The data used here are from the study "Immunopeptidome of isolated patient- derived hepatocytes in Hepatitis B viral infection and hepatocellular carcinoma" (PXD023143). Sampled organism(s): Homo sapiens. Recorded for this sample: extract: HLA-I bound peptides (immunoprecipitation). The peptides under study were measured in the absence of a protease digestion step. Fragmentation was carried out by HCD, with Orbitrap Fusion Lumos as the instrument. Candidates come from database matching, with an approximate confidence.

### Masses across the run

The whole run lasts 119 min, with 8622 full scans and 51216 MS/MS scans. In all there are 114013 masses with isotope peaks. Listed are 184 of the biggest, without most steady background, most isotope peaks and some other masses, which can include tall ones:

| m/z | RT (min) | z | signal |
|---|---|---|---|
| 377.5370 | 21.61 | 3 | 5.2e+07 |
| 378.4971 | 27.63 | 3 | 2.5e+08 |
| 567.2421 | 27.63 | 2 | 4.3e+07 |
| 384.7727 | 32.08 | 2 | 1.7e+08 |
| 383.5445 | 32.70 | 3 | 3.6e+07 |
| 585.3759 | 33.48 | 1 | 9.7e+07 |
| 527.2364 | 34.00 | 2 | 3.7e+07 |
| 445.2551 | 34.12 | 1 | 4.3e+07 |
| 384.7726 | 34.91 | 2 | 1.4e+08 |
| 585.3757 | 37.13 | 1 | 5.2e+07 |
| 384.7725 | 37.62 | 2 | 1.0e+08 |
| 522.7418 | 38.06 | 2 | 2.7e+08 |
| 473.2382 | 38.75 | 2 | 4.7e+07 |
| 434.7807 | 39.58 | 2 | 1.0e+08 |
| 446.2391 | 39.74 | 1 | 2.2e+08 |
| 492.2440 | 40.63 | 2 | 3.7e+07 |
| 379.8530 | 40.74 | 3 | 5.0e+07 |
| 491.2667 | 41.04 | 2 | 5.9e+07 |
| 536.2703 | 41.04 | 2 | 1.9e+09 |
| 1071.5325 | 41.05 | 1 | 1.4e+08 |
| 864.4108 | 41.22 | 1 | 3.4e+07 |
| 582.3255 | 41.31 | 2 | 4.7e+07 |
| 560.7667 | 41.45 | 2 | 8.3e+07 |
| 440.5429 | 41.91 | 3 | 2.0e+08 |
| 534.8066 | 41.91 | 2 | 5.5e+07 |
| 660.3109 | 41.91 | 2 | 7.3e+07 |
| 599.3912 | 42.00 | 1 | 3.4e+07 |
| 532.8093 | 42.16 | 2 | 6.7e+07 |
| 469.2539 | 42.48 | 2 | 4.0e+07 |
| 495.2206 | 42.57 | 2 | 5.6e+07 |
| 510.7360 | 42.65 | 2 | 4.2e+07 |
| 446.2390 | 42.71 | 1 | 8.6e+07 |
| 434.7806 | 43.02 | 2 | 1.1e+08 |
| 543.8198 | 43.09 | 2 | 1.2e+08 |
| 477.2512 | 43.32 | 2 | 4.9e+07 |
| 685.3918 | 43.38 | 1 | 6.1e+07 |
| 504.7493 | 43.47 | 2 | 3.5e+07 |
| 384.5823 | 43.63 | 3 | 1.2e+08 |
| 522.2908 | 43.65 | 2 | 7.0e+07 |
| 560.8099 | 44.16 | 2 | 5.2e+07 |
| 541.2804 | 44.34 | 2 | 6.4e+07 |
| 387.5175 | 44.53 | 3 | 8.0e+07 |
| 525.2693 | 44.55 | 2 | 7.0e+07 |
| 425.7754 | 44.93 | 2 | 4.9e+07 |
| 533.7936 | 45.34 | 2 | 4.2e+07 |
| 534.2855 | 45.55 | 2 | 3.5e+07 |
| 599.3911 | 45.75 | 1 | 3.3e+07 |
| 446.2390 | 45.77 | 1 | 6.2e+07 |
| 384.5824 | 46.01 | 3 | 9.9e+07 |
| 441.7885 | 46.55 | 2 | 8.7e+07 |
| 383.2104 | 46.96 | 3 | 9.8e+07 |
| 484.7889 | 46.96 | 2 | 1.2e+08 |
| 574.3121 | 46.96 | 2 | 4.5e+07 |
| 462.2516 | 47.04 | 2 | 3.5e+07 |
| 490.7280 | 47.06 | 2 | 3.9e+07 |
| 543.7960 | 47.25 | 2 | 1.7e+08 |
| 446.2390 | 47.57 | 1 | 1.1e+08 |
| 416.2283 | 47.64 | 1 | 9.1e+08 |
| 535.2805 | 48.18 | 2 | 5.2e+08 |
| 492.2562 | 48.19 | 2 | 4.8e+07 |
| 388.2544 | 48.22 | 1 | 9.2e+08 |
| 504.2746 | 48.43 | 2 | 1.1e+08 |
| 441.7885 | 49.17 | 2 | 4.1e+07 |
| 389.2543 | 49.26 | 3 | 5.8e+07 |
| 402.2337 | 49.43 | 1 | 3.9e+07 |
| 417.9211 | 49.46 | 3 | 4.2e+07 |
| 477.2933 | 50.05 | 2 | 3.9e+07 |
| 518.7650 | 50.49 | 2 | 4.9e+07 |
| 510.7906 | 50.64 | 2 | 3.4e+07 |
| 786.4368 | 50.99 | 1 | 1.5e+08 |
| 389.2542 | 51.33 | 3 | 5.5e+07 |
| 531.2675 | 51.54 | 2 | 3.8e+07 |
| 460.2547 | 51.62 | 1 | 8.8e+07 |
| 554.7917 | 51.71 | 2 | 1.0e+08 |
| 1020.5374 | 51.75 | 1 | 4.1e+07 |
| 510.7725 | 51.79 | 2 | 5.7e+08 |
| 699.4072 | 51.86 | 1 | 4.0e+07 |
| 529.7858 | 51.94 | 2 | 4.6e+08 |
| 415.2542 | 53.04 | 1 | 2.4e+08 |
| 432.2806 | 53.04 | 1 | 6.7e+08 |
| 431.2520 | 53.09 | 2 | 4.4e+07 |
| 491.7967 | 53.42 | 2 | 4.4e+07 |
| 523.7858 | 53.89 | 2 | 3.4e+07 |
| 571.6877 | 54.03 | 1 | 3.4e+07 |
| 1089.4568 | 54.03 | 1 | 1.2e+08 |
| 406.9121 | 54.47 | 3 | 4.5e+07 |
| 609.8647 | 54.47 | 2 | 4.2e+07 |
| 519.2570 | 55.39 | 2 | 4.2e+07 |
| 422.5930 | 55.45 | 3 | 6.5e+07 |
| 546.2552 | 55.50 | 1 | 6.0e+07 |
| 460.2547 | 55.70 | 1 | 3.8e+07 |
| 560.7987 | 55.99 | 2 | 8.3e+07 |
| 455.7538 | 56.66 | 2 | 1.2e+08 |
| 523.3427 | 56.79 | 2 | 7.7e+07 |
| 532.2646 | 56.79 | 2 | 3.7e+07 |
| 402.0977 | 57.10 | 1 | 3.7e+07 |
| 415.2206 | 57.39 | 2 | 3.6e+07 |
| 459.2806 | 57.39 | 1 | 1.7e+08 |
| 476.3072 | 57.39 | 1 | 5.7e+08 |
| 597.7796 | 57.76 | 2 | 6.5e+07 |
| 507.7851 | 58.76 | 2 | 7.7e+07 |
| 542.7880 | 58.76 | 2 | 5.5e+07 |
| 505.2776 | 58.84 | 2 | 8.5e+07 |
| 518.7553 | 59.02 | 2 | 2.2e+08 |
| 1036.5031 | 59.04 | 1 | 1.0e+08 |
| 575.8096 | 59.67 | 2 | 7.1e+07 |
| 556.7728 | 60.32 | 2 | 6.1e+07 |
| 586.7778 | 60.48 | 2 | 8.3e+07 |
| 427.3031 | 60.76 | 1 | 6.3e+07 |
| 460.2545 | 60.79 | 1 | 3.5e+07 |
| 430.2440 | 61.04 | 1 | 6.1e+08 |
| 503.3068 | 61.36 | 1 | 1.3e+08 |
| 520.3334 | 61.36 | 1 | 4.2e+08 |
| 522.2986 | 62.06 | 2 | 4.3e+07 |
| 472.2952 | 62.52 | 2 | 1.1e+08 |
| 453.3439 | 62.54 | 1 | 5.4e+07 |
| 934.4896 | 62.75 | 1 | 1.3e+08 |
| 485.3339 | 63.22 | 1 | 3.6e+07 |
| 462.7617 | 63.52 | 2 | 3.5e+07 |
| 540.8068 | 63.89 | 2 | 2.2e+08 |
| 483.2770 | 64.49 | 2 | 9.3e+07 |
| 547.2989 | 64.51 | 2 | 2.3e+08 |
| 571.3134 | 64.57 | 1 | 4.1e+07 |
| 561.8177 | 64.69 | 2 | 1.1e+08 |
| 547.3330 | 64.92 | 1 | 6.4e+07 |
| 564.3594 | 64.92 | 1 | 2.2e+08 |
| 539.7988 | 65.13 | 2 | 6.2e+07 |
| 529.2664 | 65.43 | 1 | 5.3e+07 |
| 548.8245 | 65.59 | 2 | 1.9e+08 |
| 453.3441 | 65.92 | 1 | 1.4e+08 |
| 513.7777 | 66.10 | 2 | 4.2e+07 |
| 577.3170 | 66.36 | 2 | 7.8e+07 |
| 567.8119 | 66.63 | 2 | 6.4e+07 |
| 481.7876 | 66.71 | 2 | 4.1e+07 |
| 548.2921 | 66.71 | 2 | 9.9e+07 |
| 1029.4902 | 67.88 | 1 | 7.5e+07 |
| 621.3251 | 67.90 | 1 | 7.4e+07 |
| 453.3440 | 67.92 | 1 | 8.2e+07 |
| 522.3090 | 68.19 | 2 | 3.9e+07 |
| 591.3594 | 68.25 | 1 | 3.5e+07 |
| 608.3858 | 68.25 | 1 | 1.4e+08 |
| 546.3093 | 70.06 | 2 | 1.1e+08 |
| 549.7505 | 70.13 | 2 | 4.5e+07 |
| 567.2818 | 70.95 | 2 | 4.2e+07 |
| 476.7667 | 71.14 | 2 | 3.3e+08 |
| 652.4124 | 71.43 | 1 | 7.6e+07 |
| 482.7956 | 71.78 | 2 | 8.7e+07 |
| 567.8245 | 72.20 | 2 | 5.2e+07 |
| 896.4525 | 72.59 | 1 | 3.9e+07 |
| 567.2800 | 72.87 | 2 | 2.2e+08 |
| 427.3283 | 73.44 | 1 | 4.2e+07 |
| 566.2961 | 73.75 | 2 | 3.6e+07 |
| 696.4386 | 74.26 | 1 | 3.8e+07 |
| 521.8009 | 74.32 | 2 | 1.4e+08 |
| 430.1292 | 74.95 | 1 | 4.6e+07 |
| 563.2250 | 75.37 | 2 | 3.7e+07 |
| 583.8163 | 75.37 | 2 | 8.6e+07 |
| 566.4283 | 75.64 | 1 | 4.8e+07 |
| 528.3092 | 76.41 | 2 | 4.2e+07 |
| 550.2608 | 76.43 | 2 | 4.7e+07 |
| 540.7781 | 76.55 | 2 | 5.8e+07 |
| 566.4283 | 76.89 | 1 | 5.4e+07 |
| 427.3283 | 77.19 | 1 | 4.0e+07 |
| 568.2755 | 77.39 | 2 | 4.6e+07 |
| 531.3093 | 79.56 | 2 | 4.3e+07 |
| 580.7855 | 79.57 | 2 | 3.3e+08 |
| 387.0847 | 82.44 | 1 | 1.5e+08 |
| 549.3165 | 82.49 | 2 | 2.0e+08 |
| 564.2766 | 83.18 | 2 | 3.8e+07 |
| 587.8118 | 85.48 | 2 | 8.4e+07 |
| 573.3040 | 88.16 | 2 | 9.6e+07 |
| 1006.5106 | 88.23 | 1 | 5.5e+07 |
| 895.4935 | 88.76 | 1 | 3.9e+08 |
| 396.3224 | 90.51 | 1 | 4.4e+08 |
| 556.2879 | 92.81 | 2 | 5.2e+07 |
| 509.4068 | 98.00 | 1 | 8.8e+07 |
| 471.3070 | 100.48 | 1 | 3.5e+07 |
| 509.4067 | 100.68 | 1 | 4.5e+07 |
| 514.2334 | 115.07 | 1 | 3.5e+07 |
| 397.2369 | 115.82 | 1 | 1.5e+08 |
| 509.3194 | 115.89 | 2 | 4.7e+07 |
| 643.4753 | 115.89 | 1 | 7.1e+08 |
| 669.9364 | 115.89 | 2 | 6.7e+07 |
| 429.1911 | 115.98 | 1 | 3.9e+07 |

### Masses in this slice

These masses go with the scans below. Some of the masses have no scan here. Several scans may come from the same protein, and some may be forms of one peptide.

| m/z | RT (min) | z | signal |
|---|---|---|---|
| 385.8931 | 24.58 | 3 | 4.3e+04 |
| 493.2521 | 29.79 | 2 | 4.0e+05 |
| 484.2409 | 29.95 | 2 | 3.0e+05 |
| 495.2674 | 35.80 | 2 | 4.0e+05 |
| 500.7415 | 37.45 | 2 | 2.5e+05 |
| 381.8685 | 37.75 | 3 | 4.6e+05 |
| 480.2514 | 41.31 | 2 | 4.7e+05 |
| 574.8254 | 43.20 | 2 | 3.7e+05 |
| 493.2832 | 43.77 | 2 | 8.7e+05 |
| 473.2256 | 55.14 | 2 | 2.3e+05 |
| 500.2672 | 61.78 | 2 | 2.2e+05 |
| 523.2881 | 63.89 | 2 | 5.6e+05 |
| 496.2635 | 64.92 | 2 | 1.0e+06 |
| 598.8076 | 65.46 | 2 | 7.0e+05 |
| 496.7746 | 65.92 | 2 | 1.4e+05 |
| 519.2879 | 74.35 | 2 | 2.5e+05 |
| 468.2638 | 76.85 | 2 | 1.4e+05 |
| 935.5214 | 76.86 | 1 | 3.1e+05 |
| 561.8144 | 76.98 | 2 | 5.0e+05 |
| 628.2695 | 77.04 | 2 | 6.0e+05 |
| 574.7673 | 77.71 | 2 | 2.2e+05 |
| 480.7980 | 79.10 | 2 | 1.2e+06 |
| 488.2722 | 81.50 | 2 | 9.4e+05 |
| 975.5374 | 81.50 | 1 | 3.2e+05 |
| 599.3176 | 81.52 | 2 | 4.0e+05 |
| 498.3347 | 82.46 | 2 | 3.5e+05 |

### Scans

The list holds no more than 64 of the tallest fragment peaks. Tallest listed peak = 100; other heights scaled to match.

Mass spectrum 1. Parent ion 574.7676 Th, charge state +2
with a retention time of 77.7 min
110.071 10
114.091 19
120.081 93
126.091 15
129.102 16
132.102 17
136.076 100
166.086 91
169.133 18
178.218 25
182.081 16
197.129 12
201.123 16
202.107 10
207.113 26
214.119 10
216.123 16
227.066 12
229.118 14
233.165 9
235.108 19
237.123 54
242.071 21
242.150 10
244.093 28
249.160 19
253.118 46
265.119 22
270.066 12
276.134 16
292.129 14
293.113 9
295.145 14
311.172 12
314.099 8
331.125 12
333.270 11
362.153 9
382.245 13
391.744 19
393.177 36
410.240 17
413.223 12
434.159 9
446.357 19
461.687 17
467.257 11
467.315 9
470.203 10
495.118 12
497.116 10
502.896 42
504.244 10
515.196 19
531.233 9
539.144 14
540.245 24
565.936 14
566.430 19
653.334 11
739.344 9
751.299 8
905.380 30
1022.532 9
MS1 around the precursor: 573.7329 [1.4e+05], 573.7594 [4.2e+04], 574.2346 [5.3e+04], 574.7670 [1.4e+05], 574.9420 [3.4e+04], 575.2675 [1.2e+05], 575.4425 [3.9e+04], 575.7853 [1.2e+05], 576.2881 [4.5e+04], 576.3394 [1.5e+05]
Best candidate: TYQFIDQSF (confidence 0.99)
Labelled peaks: 120.081 is imm. F, 136.076 is imm. Y, 166.086 is y1, 235.108 is y2-H2O, 237.123 is a2, 253.118 is y2, 265.119 is b2, 331.125 is int. DQS, 393.177 is b3, 504.244 is int. QFID, 540.245 is b4, 653.334 is b5

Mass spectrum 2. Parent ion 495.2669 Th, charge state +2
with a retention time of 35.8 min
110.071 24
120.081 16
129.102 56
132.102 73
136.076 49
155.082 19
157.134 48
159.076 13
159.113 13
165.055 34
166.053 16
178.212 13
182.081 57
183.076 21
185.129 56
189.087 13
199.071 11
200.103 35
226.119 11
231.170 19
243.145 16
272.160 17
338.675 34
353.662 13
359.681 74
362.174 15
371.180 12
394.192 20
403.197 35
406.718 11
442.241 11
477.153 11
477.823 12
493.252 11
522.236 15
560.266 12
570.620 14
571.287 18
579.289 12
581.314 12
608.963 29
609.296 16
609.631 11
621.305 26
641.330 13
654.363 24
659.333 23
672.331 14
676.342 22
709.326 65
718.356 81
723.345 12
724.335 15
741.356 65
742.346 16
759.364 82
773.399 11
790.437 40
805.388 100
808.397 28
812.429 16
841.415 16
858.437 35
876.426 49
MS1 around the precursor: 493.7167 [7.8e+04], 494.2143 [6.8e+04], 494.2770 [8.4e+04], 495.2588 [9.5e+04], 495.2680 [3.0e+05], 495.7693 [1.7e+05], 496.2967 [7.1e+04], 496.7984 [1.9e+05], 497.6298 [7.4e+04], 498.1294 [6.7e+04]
Best candidate: AQNKETSVL (confidence 0.99)
Labelled peaks: 132.102 is y1, 183.076 is b2-NH3, 200.103 is b2, 231.170 is y2, 371.180 is b7-H2O²⁺, 442.241 is b4, 571.287 is b5, 672.331 is b6, 741.356 is b7-H2O, 759.364 is b7, 773.399 is y7-NH3, 790.437 is y7, 858.437 is b8

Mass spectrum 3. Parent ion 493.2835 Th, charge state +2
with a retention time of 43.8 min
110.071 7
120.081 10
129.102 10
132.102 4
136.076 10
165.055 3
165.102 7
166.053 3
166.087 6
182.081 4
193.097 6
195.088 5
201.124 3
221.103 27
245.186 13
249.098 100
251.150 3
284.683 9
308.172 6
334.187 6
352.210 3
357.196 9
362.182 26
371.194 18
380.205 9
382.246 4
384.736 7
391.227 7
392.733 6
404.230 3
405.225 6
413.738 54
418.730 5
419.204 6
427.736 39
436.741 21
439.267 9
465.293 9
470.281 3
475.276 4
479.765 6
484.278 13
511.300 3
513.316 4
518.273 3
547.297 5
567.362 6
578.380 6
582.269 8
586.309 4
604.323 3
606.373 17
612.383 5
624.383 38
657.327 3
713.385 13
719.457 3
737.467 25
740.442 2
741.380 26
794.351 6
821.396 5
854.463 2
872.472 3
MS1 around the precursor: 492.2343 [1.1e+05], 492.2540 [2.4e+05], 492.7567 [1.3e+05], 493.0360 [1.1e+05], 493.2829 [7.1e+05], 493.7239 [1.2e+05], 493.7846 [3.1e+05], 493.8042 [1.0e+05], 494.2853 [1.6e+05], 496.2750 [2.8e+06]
Best candidate: (-17.03)-QHLGKGHLL (confidence 0.99)
Labelled peaks: 110.071 is imm. H, 132.102 is y1, 195.088 is int. GH, 221.103 is a2, 245.186 is y2, 249.098 is b2, 251.150 is int. HL, 308.172 is int. HLG, 334.187 is a3, 362.182 is b3, 371.194 is b7²⁺, 380.205 is int. GKGH, 382.246 is y3, 418.730 is b8-H2O²⁺, 419.204 is b4, 427.736 is b8²⁺, 439.267 is y4, 484.278 is precursor-H2O²⁺, 547.297 is b5, 567.362 is y5, 586.309 is b6-H2O, 604.323 is b6, 624.383 is y6, 713.385 is a7, 737.467 is y7, 741.380 is b7, 854.463 is b8

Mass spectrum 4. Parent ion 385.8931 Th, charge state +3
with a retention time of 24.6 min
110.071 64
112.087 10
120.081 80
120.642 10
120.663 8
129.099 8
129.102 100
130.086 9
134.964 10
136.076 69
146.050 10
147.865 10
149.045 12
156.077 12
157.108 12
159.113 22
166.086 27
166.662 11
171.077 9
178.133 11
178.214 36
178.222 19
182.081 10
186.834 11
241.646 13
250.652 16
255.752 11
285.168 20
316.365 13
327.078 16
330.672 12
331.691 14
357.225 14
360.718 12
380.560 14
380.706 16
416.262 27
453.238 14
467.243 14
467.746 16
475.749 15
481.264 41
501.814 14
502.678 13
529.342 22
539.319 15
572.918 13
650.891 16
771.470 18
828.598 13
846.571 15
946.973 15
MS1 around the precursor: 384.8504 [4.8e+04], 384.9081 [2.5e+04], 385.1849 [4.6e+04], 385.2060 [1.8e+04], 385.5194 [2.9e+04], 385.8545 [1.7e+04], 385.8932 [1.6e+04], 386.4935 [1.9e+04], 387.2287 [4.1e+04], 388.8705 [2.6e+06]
Best candidate: no peptide assigned

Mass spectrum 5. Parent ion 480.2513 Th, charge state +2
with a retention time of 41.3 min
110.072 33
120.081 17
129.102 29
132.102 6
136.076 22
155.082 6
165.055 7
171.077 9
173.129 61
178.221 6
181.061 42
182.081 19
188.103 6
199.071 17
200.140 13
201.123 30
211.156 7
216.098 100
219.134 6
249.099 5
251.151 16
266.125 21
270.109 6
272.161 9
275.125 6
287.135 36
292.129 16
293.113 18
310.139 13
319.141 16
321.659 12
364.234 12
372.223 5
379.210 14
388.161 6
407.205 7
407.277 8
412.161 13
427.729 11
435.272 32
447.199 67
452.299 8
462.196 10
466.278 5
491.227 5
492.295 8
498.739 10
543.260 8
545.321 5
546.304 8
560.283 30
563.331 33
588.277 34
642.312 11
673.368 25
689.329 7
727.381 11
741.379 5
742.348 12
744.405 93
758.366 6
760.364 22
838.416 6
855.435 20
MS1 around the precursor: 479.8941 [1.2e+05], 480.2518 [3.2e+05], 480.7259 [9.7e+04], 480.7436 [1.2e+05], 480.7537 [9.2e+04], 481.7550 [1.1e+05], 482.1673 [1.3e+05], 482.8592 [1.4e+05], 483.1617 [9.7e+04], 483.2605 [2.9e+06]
Best candidate: SQAIIHQY (confidence 0.98)
Labelled peaks: 110.072 is imm. H, 136.076 is imm. Y, 182.081 is y1, 188.103 is a2, 199.071 is b2-NH3, 216.098 is b2, 251.151 is int. IH, 266.125 is int. HQ, 270.109 is b3-NH3, 287.135 is b3, 292.129 is y2-H2O, 293.113 is y2-NH3, 310.139 is y2, 364.234 is int. IIH, 379.210 is int. IHQ, 435.272 is int. AIIH, 447.199 is y3, 492.295 is int. IIHQ, 543.260 is y4-NH3, 560.283 is y4, 673.368 is y5, 727.381 is y6-NH3, 744.405 is y6, 855.435 is y7-NH3

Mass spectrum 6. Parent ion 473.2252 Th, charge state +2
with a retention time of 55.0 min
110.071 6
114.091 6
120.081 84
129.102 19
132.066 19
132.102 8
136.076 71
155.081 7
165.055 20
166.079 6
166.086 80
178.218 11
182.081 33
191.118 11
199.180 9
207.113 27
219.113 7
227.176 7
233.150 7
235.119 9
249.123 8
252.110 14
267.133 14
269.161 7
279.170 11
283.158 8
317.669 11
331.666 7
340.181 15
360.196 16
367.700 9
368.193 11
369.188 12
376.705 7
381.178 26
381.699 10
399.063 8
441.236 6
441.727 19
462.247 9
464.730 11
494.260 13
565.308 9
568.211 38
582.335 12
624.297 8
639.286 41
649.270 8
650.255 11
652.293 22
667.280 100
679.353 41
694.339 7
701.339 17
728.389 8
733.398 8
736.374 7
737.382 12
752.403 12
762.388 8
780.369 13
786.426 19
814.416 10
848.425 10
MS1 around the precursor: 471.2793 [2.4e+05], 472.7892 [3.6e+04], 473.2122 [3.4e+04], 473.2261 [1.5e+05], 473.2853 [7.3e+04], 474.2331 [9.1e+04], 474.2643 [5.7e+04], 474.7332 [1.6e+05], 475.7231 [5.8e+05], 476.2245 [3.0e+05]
Best candidate: NHDSGGVIF (confidence 0.99)
Labelled peaks: 110.071 is imm. H, 120.081 is imm. F, 166.086 is y1, 252.110 is b2, 279.170 is y2, 568.211 is b6, 639.286 is a7, 649.270 is b7-H2O, 650.255 is b7-NH3, 667.280 is b7, 694.339 is y7, 780.369 is b8

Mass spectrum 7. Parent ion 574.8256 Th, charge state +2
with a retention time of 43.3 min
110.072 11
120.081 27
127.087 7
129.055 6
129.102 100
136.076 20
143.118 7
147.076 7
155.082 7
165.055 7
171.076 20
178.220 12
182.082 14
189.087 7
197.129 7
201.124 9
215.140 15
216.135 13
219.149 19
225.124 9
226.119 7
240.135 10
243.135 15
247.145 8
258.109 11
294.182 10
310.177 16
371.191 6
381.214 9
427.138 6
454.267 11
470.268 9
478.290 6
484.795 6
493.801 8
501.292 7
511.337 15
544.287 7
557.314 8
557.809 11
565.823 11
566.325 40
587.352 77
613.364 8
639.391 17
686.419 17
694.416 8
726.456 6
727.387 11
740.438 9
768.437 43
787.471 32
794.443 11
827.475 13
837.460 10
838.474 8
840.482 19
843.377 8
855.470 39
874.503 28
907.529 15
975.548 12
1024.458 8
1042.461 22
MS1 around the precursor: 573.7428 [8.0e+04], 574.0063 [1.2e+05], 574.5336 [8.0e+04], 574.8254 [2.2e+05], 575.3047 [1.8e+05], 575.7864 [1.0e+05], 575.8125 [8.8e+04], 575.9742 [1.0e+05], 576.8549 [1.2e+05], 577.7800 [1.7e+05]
Best candidate: RQLIQESKF (confidence 0.99)
Labelled peaks: 120.081 is imm. F, 294.182 is y2, 381.214 is y3, 511.337 is b4, 565.823 is precursor-H2O²⁺, 639.391 is b5, 740.438 is a6, 768.437 is b6, 827.475 is a7, 837.460 is b7-H2O, 855.470 is b7

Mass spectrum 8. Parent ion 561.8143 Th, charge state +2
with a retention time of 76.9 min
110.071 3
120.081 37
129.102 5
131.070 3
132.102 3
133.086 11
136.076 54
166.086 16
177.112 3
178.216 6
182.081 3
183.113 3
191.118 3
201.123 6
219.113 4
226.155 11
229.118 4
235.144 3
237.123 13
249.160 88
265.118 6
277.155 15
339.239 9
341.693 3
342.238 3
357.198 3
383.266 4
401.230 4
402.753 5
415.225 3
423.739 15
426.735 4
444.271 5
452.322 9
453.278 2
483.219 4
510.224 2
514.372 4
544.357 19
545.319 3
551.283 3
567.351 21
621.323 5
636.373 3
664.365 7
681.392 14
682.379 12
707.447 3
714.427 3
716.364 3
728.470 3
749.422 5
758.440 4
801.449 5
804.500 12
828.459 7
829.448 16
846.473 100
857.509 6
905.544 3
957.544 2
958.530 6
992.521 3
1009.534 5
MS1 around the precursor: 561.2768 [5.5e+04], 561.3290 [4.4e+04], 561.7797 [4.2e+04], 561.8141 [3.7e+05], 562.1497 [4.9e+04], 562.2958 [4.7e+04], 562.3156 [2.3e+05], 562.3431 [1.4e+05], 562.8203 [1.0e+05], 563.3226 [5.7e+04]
Best candidate: IYPKLLDNF (confidence 0.99)
Labelled peaks: 120.081 is imm. F, 136.076 is imm. Y, 166.086 is y1, 201.123 is int. LD-CO, 226.155 is int. PK, 229.118 is int. LD, 249.160 is a2, 277.155 is b2, 339.239 is int. PKL, 415.225 is y7-NH3²⁺, 423.739 is y7²⁺, 452.322 is int. PKLL, 567.351 is int. PKLLD, 621.323 is y5, 681.392 is int. PKLLDN, 728.470 is b6, 749.422 is y6, 828.459 is y7-H2O, 829.448 is y7-NH3, 846.473 is y7, 957.544 is b8, 1009.534 is y8

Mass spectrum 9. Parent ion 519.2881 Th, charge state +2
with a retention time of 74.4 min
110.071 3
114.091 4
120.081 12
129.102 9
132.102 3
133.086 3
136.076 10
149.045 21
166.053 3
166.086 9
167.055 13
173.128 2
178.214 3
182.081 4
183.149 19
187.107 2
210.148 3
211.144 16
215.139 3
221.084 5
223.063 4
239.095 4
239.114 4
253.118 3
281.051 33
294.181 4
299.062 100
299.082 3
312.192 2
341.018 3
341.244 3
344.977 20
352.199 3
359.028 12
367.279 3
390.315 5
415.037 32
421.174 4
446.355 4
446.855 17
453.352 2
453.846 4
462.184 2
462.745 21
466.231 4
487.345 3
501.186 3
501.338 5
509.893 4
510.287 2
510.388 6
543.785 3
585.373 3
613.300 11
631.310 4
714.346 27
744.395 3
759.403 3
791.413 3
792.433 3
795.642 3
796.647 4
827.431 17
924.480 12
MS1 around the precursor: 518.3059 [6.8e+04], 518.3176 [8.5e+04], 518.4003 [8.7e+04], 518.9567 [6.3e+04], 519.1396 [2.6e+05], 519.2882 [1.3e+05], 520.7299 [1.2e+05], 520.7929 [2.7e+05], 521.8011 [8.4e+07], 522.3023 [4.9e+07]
Best candidate: LPITFGDKF (confidence 0.99)
Labelled peaks: 120.081 is imm. F, 166.086 is y1, 183.149 is a2, 211.144 is b2, 294.181 is y2, 312.192 is int. PIT, 421.174 is int. TFGD, 462.745 is y8²⁺, 466.231 is y4, 510.287 is precursor-H2O²⁺, 613.300 is y5, 631.310 is int. PITFGD, 714.346 is y6, 744.395 is b7, 827.431 is y7, 924.480 is y8

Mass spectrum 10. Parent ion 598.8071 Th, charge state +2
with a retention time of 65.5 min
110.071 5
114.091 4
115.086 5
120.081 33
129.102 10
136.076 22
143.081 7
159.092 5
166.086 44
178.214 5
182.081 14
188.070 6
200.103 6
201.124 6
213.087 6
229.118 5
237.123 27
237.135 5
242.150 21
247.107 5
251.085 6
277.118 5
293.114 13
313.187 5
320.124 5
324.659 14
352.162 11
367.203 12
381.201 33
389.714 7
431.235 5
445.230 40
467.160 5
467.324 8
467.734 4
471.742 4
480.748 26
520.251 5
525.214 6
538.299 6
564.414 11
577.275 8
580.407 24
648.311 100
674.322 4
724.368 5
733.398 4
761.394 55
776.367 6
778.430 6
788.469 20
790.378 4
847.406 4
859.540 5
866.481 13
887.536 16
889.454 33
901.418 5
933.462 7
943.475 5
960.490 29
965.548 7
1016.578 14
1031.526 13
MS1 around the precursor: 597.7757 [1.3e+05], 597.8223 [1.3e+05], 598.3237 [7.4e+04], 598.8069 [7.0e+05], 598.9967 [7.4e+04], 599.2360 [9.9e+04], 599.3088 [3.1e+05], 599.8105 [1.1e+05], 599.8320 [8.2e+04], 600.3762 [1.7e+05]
Best candidate: VHDPAGALQAAF (confidence 0.99)
Labelled peaks: 110.071 is imm. H, 115.086 is int. AA-CO, 120.081 is imm. F, 143.081 is int. AA, 166.086 is y1, 200.103 is int. QA, 213.087 is int. DP, 237.123 is y2, 237.135 is b2, 242.150 is int. LQ, 313.187 is int. ALQ, 324.659 is b7²⁺, 352.162 is b3, 381.201 is b8²⁺, 445.230 is b9²⁺, 471.742 is b10-H2O²⁺, 480.748 is b10²⁺, 520.251 is b5, 538.299 is int. PAGALQ, 577.275 is b6, 648.311 is b7, 733.398 is a8, 761.394 is b8, 889.454 is b9, 960.490 is b10, 1031.526 is b11

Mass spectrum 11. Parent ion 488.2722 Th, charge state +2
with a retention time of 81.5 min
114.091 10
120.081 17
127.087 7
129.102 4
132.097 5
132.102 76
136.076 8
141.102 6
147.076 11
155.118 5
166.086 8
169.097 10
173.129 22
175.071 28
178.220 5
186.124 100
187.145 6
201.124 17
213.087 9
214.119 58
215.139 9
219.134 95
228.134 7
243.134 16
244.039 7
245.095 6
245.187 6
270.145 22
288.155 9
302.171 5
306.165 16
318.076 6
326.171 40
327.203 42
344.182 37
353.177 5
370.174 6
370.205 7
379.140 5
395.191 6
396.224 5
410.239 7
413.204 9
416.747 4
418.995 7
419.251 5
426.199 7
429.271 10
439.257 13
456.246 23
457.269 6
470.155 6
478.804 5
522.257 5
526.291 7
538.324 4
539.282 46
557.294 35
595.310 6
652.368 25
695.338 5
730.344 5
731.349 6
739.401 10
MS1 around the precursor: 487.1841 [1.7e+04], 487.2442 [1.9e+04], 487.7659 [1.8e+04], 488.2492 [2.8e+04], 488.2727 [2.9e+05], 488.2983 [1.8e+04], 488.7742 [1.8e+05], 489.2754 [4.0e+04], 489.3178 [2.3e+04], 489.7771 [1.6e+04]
Best candidate: NVIETISSL (confidence 0.99)
Labelled peaks: 114.091 is y1-H2O, 132.102 is y1, 147.076 is int. SS-CO, 175.071 is int. SS, 186.124 is a2, 187.145 is int. TI-CO, 201.124 is y2-H2O, 214.119 is b2, 215.139 is int. TI, 219.134 is y2, 243.134 is int. IE, 288.155 is y3-H2O, 302.171 is int. TIS, 306.165 is y3, 326.171 is int. IET-H2O, 327.203 is b3, 344.182 is int. IET, 419.251 is y4, 456.246 is b4, 457.269 is int. IETI, 539.282 is b5-H2O, 557.294 is b5, 652.368 is b6-H2O, 739.401 is b7-H2O

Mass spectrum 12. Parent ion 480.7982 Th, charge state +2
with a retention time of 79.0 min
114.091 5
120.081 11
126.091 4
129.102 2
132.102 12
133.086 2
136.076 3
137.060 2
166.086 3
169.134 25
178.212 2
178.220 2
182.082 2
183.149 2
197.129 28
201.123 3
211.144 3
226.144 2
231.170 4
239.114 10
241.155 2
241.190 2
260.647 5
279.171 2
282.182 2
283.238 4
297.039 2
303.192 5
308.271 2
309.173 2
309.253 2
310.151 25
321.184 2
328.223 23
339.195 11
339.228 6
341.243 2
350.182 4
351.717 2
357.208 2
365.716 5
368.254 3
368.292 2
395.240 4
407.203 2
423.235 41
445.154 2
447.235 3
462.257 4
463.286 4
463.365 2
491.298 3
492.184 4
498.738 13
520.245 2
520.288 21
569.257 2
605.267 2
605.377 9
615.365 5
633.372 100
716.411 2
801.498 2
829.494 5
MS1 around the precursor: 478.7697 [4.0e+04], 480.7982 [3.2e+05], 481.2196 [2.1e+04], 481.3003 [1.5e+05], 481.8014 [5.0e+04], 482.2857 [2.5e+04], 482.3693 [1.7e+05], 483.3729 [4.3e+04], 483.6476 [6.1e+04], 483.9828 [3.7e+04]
Best candidate: THALPIPVI (confidence 0.99)
Labelled peaks: 114.091 is y1-H2O, 132.102 is y1, 169.134 is int. PV-CO, 183.149 is int. LP-CO, 197.129 is int. PV, 211.144 is int. LP, 231.170 is y2, 239.114 is b2, 260.647 is b5²⁺, 282.182 is int. ALP, 310.151 is b3, 328.223 is y3, 365.716 is b7²⁺, 395.240 is a4, 423.235 is b4, 520.288 is b5, 605.377 is a6, 615.365 is b6-H2O, 633.372 is b6, 801.498 is a8, 829.494 is b8

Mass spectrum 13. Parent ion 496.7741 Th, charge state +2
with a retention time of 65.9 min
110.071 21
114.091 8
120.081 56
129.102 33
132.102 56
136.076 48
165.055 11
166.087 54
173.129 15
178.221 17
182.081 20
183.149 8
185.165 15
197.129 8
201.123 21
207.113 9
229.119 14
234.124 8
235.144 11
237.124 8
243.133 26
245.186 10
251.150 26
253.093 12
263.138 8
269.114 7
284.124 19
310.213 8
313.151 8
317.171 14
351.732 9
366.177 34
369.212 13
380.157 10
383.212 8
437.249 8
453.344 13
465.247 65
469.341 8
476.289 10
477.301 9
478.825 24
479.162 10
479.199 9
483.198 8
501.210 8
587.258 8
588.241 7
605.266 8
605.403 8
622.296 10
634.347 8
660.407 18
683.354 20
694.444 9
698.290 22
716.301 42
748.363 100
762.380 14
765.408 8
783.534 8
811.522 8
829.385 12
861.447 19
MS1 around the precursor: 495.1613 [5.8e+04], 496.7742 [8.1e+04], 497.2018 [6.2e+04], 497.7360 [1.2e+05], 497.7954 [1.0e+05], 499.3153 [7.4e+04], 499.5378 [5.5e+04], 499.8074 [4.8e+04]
Best candidate: IHDVPADLL (confidence 0.99)
Labelled peaks: 110.071 is imm. H, 114.091 is y1-H2O, 132.102 is y1, 245.186 is y2, 251.150 is b2, 284.124 is int. PAD, 317.171 is b6²⁺, 366.177 is b3, 437.249 is a4, 465.247 is b4, 748.363 is b7, 861.447 is b8

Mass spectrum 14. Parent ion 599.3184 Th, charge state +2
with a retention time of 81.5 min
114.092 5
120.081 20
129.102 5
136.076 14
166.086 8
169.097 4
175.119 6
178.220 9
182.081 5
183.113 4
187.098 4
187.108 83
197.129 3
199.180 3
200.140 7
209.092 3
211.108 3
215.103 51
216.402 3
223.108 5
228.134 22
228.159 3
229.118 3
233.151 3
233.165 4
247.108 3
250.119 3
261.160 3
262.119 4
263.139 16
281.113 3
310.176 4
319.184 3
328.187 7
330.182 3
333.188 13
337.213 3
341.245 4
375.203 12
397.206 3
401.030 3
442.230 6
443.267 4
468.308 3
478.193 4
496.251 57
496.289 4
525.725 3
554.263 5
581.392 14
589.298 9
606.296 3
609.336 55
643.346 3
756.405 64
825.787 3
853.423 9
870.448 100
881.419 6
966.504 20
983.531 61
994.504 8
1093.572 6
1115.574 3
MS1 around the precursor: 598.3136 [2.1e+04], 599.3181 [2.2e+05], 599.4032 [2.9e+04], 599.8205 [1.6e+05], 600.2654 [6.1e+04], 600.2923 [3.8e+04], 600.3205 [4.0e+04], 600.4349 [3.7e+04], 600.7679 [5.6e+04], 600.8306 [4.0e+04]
Best candidate: DVLNFIYSAR (confidence 0.99)
Labelled peaks: 120.081 is imm. F, 136.076 is imm. Y, 175.119 is y1, 187.108 is a2, 200.140 is int. LN-CO, 215.103 is b2, 228.134 is int. LN, 233.165 is int. FI-CO, 261.160 is int. FI, 262.119 is int. NF, 310.176 is b3-H2O, 328.187 is b3, 333.188 is y3, 375.203 is int. LNF, 442.230 is b4, 496.251 is y4, 589.298 is b5, 609.336 is y5, 756.405 is y6, 853.423 is y7-NH3, 870.448 is y7, 966.504 is y8-NH3, 983.531 is y8

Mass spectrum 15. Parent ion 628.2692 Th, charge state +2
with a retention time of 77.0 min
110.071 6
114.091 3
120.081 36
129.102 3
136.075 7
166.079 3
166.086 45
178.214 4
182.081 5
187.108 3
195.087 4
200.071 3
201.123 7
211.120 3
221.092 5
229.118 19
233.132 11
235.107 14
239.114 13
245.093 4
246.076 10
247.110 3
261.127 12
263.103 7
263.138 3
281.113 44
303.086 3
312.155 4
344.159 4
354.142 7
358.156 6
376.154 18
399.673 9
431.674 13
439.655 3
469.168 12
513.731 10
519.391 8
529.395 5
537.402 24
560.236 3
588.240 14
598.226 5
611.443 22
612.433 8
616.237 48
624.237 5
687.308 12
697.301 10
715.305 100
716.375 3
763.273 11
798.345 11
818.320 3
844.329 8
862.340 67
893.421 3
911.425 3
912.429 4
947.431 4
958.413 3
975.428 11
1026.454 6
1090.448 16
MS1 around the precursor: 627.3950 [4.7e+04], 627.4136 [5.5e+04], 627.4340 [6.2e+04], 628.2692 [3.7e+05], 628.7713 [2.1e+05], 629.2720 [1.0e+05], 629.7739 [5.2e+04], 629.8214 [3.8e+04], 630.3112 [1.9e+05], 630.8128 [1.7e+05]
Best candidate: THDDFVM(+15.99)IDF (confidence 0.99)
Labelled peaks: 110.071 is imm. H, 120.081 is imm. F, 166.086 is y1, 201.123 is int. ID-CO, 211.120 is a2, 229.118 is int. ID, 233.132 is int. M(+15.99)I-CO, 239.114 is b2, 247.110 is int. VM(+15.99), 261.127 is int. M(+15.99)I, 263.103 is y2-H2O, 281.113 is y2, 354.142 is b3, 358.156 is b6²⁺, 376.154 is int. M(+15.99)ID, 431.674 is b7²⁺, 469.168 is b4, 588.240 is a5, 598.226 is b5-H2O, 616.237 is b5, 687.308 is a6, 697.301 is b6-H2O, 715.305 is b6, 798.345 is b7-CH4SO, 844.329 is b7-H2O, 862.340 is b7, 911.425 is b8-CH4SO, 947.431 is a8, 975.428 is b8, 1026.454 is b9-CH4SO, 1090.448 is b9

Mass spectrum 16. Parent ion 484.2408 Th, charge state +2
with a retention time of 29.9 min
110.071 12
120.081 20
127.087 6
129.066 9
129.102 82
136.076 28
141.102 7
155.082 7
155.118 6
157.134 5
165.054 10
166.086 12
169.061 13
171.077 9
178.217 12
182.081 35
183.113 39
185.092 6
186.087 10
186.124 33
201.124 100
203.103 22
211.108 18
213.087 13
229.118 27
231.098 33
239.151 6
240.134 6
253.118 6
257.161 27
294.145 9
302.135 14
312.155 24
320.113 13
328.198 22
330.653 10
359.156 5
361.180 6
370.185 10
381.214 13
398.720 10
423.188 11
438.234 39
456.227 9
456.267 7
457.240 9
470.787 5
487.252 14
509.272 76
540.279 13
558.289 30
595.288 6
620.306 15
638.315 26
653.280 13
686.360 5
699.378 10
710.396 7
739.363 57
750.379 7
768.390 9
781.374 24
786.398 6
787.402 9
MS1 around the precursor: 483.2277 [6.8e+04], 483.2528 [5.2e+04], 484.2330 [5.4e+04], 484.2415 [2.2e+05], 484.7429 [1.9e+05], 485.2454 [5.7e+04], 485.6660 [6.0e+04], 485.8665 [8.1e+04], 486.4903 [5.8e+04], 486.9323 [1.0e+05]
Best candidate: EVTEAGKAY (confidence 0.99)
Labelled peaks: 129.066 is int. AG, 136.076 is imm. Y, 182.081 is y1, 186.124 is int. GK, 201.124 is a2, 203.103 is int. TE-CO, 211.108 is b2-H2O, 213.087 is int. TE-H2O, 229.118 is b2, 231.098 is int. TE, 253.118 is y2, 257.161 is int. AGK, 302.135 is int. TEA, 312.155 is b3-H2O, 328.198 is int. AGKA, 359.156 is int. TEAG, 361.180 is y7-H2O²⁺, 370.185 is y7²⁺, 381.214 is y3, 438.234 is y4, 509.272 is y5, 620.306 is y6-H2O, 638.315 is y6, 739.363 is y7, 768.390 is b8-H2O, 786.398 is b8

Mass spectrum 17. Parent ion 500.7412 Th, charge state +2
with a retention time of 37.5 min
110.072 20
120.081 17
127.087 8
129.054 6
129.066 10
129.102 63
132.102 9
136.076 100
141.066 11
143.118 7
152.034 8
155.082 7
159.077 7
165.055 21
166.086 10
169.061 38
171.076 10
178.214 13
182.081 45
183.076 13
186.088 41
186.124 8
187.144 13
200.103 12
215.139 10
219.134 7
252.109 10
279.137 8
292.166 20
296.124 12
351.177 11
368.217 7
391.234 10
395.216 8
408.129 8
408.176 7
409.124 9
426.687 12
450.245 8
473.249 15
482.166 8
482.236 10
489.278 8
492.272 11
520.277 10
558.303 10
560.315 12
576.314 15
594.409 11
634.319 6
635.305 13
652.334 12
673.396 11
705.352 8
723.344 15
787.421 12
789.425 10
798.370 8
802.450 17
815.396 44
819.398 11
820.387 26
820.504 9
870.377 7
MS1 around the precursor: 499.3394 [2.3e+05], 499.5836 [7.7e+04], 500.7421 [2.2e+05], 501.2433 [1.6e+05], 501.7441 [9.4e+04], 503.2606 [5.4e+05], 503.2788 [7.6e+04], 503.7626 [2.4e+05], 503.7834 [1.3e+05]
Best candidate: GQYKVENY (confidence 0.99)
Labelled peaks: 136.076 is imm. Y, 169.061 is b2-NH3, 182.081 is y1, 186.088 is b2, 296.124 is y2, 391.234 is int. YKV, 520.277 is int. YKVE, 558.303 is b5-H2O, 576.314 is b5, 634.319 is y5-H2O, 635.305 is y5-NH3, 652.334 is y5, 705.352 is b6, 798.370 is y6-NH3, 815.396 is y6, 819.398 is b7

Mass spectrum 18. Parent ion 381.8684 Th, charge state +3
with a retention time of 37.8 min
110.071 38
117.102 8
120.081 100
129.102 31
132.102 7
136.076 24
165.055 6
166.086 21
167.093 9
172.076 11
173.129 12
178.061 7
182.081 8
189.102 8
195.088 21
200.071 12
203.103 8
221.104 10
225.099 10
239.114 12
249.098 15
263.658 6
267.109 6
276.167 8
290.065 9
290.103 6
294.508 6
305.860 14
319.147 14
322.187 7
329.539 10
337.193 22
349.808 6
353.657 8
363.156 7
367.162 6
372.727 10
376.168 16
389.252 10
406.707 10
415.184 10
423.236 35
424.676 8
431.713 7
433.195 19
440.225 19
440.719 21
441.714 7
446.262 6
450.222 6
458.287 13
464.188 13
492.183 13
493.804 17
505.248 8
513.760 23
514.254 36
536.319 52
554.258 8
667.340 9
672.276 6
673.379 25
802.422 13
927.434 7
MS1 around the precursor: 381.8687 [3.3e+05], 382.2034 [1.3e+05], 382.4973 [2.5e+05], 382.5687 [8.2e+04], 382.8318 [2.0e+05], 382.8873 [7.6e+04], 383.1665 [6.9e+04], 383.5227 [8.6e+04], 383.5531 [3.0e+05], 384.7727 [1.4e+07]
Best candidate: VQNEHLTRF (confidence 0.99)
Labelled peaks: 110.071 is imm. H, 120.081 is imm. F, 166.086 is y1, 239.114 is int. EH-CO, 249.098 is int. EH-H2O, 267.109 is int. EH, 322.187 is y2, 337.193 is y5²⁺, 423.236 is y3, 450.222 is y7-NH3²⁺, 513.760 is y8-H2O²⁺, 514.254 is y8-NH3²⁺, 536.319 is y4, 673.379 is y5, 802.422 is y6

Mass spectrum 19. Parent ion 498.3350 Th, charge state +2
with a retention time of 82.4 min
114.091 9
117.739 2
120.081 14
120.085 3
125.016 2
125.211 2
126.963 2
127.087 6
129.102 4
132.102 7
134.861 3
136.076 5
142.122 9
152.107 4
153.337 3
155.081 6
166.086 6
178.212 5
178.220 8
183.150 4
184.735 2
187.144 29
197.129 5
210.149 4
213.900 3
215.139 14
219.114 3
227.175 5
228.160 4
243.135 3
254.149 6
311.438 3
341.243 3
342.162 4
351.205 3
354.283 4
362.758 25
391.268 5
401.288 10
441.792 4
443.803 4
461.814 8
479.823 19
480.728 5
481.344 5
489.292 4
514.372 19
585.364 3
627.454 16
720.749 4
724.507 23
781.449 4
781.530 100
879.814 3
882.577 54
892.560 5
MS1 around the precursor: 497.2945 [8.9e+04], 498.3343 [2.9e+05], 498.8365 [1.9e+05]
Best candidate: ITGPLIRIL (confidence 0.99)
Labelled peaks: 114.091 is y1-H2O, 127.087 is int. GP-CO, 132.102 is y1, 155.081 is int. GP, 187.144 is a2, 197.129 is b2-H2O, 215.139 is b2, 227.175 is y2-H2O, 254.149 is b3-H2O, 351.205 is b4-H2O, 362.758 is y6²⁺, 391.268 is y7²⁺, 401.288 is y3, 441.792 is y8²⁺, 514.372 is y4, 627.454 is y5, 724.507 is y6, 781.530 is y7, 882.577 is y8

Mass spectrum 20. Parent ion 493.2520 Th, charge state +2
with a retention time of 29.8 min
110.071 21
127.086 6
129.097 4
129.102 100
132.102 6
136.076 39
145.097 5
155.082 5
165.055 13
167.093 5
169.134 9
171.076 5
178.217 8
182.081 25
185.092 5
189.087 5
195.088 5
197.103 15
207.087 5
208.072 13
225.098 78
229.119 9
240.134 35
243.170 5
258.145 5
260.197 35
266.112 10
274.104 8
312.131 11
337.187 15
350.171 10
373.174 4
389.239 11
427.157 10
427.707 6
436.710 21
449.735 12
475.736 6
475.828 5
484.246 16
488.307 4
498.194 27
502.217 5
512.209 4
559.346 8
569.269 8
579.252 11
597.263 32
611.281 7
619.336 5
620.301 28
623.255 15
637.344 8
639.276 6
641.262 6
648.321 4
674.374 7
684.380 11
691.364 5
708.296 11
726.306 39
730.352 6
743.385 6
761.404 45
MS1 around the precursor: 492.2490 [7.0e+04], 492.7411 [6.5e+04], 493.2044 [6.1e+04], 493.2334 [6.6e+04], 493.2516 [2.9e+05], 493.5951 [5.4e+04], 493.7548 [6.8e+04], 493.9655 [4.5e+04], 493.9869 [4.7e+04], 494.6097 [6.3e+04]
Best candidate: SHSDAVEKL (confidence 0.99)
Labelled peaks: 110.071 is imm. H, 132.102 is y1, 197.103 is a2, 207.087 is b2-H2O, 225.098 is b2, 229.119 is int. VE, 240.134 is int. EK-H2O, 243.170 is y2-NH3, 258.145 is int. EK, 260.197 is y2, 274.104 is int. SDA, 312.131 is b3, 373.174 is int. SDAV, 389.239 is y3, 427.157 is b4, 427.707 is b8²⁺, 449.735 is y8²⁺, 484.246 is precursor-H2O²⁺, 488.307 is y4, 498.194 is b5, 559.346 is y5, 569.269 is a6, 579.252 is b6-H2O, 597.263 is b6, 674.374 is y6, 708.296 is b7-H2O, 726.306 is b7, 761.404 is y7

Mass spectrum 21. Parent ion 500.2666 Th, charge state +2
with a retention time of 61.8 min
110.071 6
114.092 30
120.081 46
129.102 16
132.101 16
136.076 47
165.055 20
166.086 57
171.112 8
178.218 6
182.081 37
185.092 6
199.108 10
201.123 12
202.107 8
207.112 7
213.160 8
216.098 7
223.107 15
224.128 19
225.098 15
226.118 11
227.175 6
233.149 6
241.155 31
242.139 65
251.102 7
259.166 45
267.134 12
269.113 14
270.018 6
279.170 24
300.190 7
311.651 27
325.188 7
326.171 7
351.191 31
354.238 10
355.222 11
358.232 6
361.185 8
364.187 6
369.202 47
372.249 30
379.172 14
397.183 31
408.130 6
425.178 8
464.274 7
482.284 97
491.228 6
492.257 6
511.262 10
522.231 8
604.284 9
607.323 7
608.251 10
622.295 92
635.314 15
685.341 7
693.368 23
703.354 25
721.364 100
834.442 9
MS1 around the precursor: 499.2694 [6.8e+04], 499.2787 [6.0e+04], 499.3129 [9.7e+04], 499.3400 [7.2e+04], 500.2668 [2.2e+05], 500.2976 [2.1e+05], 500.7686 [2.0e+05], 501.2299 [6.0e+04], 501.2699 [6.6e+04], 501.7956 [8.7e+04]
Best candidate: SHTAPQVLF (confidence 0.99)
Labelled peaks: 110.071 is imm. H, 120.081 is imm. F, 166.086 is y1, 225.098 is b2, 279.170 is y2, 311.651 is b6²⁺, 325.188 is int. PQV, 361.185 is b7²⁺, 379.172 is b4-H2O, 397.183 is b4, 604.284 is b6-H2O, 622.295 is b6, 693.368 is a7, 703.354 is b7-H2O, 721.364 is b7, 834.442 is b8

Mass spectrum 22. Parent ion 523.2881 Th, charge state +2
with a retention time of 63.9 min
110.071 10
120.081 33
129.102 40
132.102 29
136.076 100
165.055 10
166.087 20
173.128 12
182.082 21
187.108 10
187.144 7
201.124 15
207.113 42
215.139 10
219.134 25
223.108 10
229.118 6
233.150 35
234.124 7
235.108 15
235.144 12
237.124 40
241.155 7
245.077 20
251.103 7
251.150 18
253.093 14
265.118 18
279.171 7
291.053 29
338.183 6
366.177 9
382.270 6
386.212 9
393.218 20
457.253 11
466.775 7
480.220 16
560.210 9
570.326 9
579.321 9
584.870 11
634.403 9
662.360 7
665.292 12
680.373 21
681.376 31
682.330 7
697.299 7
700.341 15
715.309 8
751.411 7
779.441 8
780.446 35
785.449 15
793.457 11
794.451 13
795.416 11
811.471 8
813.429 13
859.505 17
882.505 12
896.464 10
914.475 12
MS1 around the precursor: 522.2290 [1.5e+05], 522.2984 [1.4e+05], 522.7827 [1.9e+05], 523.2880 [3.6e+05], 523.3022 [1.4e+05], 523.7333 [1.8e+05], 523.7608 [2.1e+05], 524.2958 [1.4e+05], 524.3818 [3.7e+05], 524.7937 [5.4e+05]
Best candidate: YAQLHSLTL (confidence 0.99)
Labelled peaks: 110.071 is imm. H, 132.102 is y1, 136.076 is imm. Y, 207.113 is a2, 215.139 is y2-H2O, 233.150 is y2, 235.108 is b2, 338.183 is int. LHS, 570.326 is y5, 682.330 is b6-H2O, 700.341 is b6, 793.457 is y7-H2O, 795.416 is b7-H2O, 811.471 is y7, 813.429 is b7, 882.505 is y8, 896.464 is b8-H2O, 914.475 is b8

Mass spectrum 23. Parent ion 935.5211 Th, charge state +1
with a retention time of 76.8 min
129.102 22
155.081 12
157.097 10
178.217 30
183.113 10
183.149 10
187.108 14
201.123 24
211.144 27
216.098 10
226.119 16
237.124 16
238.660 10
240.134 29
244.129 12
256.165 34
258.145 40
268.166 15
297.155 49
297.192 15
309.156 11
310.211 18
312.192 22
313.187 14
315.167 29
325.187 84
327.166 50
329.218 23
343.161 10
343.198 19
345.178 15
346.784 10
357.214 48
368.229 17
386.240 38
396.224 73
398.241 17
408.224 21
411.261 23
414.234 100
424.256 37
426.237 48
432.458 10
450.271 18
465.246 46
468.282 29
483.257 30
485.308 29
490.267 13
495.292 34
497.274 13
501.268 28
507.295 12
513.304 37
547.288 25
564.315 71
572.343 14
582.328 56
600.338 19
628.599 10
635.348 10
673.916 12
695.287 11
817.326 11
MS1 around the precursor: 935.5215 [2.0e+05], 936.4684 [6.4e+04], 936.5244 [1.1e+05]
Best candidate: GVVTGVSVAF (confidence 0.95)
Labelled peaks: 129.102 is a2, 157.097 is b2, 226.119 is int. GVS-H2O, 237.124 is y2, 240.134 is int. VTG-H2O, 244.129 is int. GVS, 256.165 is b3, 258.145 is int. VTG, 329.218 is a4, 343.198 is int. GVSV, 345.178 is int. TGVS, 357.214 is b4, 386.240 is a5, 396.224 is b5-H2O, 414.234 is b5, 485.308 is a6, 495.292 is b6-H2O, 513.304 is b6, 572.343 is a7, 582.328 is b7-H2O, 600.338 is b7

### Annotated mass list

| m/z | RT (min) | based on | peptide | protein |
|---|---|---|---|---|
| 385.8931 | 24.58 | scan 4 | no label | - |
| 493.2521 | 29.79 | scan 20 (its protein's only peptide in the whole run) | SHSDAVEKL | STON2 (rests on one peptide) |
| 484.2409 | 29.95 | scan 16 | EVTEAGKAY | GCN1 |
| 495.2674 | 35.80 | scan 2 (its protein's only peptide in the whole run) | AQNKETSVL | SLK (rests on one peptide) |
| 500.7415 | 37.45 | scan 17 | GQYKVENY | XIAP |
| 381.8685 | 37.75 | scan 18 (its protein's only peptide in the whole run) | VQNEHLTRF | NPR1 (rests on one peptide) |
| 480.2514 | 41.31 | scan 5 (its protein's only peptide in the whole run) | SQAIIHQY | INCENP (rests on one peptide) |
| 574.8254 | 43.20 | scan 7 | RQLIQESKF | IK |
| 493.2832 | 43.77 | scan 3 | (-17.03)-QHLGKGHLL | TAPBP |
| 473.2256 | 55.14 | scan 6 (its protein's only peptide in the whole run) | NHDSGGVIF | ADCY9 (rests on one peptide) |
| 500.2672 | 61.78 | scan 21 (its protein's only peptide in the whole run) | SHTAPQVLF | ARPC2 (rests on one peptide) |
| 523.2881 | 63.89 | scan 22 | YAQLHSLTL | LILRB5 (or a close relative) |
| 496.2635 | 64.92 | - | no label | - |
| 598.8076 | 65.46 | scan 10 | VHDPAGALQAAF | TAPBP |
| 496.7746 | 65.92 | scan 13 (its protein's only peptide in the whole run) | IHDVPADLL | HDAC3 (rests on one peptide) |
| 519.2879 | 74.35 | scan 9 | LPITFGDKF | GCN1 |
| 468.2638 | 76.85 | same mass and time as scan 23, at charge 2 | GVVTGVSVAF | LILRB5 |
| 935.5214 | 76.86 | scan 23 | GVVTGVSVAF | LILRB5 |
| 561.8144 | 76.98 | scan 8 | IYPKLLDNF | AIG1 |
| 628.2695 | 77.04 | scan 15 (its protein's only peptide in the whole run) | THDDFVM(+15.99)IDF | ATG13 (rests on one peptide) |
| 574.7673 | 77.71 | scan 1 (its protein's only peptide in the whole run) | TYQFIDQSF | NLRP6 (rests on one peptide) |
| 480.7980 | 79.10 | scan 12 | THALPIPVI | EPRS1 |
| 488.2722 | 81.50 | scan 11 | NVIETISSL | GCN1 |
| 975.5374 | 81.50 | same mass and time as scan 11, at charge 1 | NVIETISSL | GCN1 |
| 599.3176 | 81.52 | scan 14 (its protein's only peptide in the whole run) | DVLNFIYSAR | ZBTB4 (rests on one peptide) |
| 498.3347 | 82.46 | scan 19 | ITGPLIRIL | GCN1 |

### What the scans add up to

- Scans 3 and 10: 2 peptides of Tapasin (TAPBP, O15533). These scans cover residues 68-79 and 209-217 of its 448 residues.
- Scans 9, 11, 16 and 19: 4 peptides of Stalled ribosome sensor GCN1 (GCN1, Q92616). These scans cover residues 276-284, 629-637, 1763-1771 and 2306-2314 of its 2671 residues.
- Scans 22 and 23: 2 peptides of Leukocyte immunoglobulin-like receptor subfamily B member 5 (LILRB5, O75023). These scans cover residues 458-467 and 554-562 of its 590 residues. 1 of the peptides could also come from a close relative.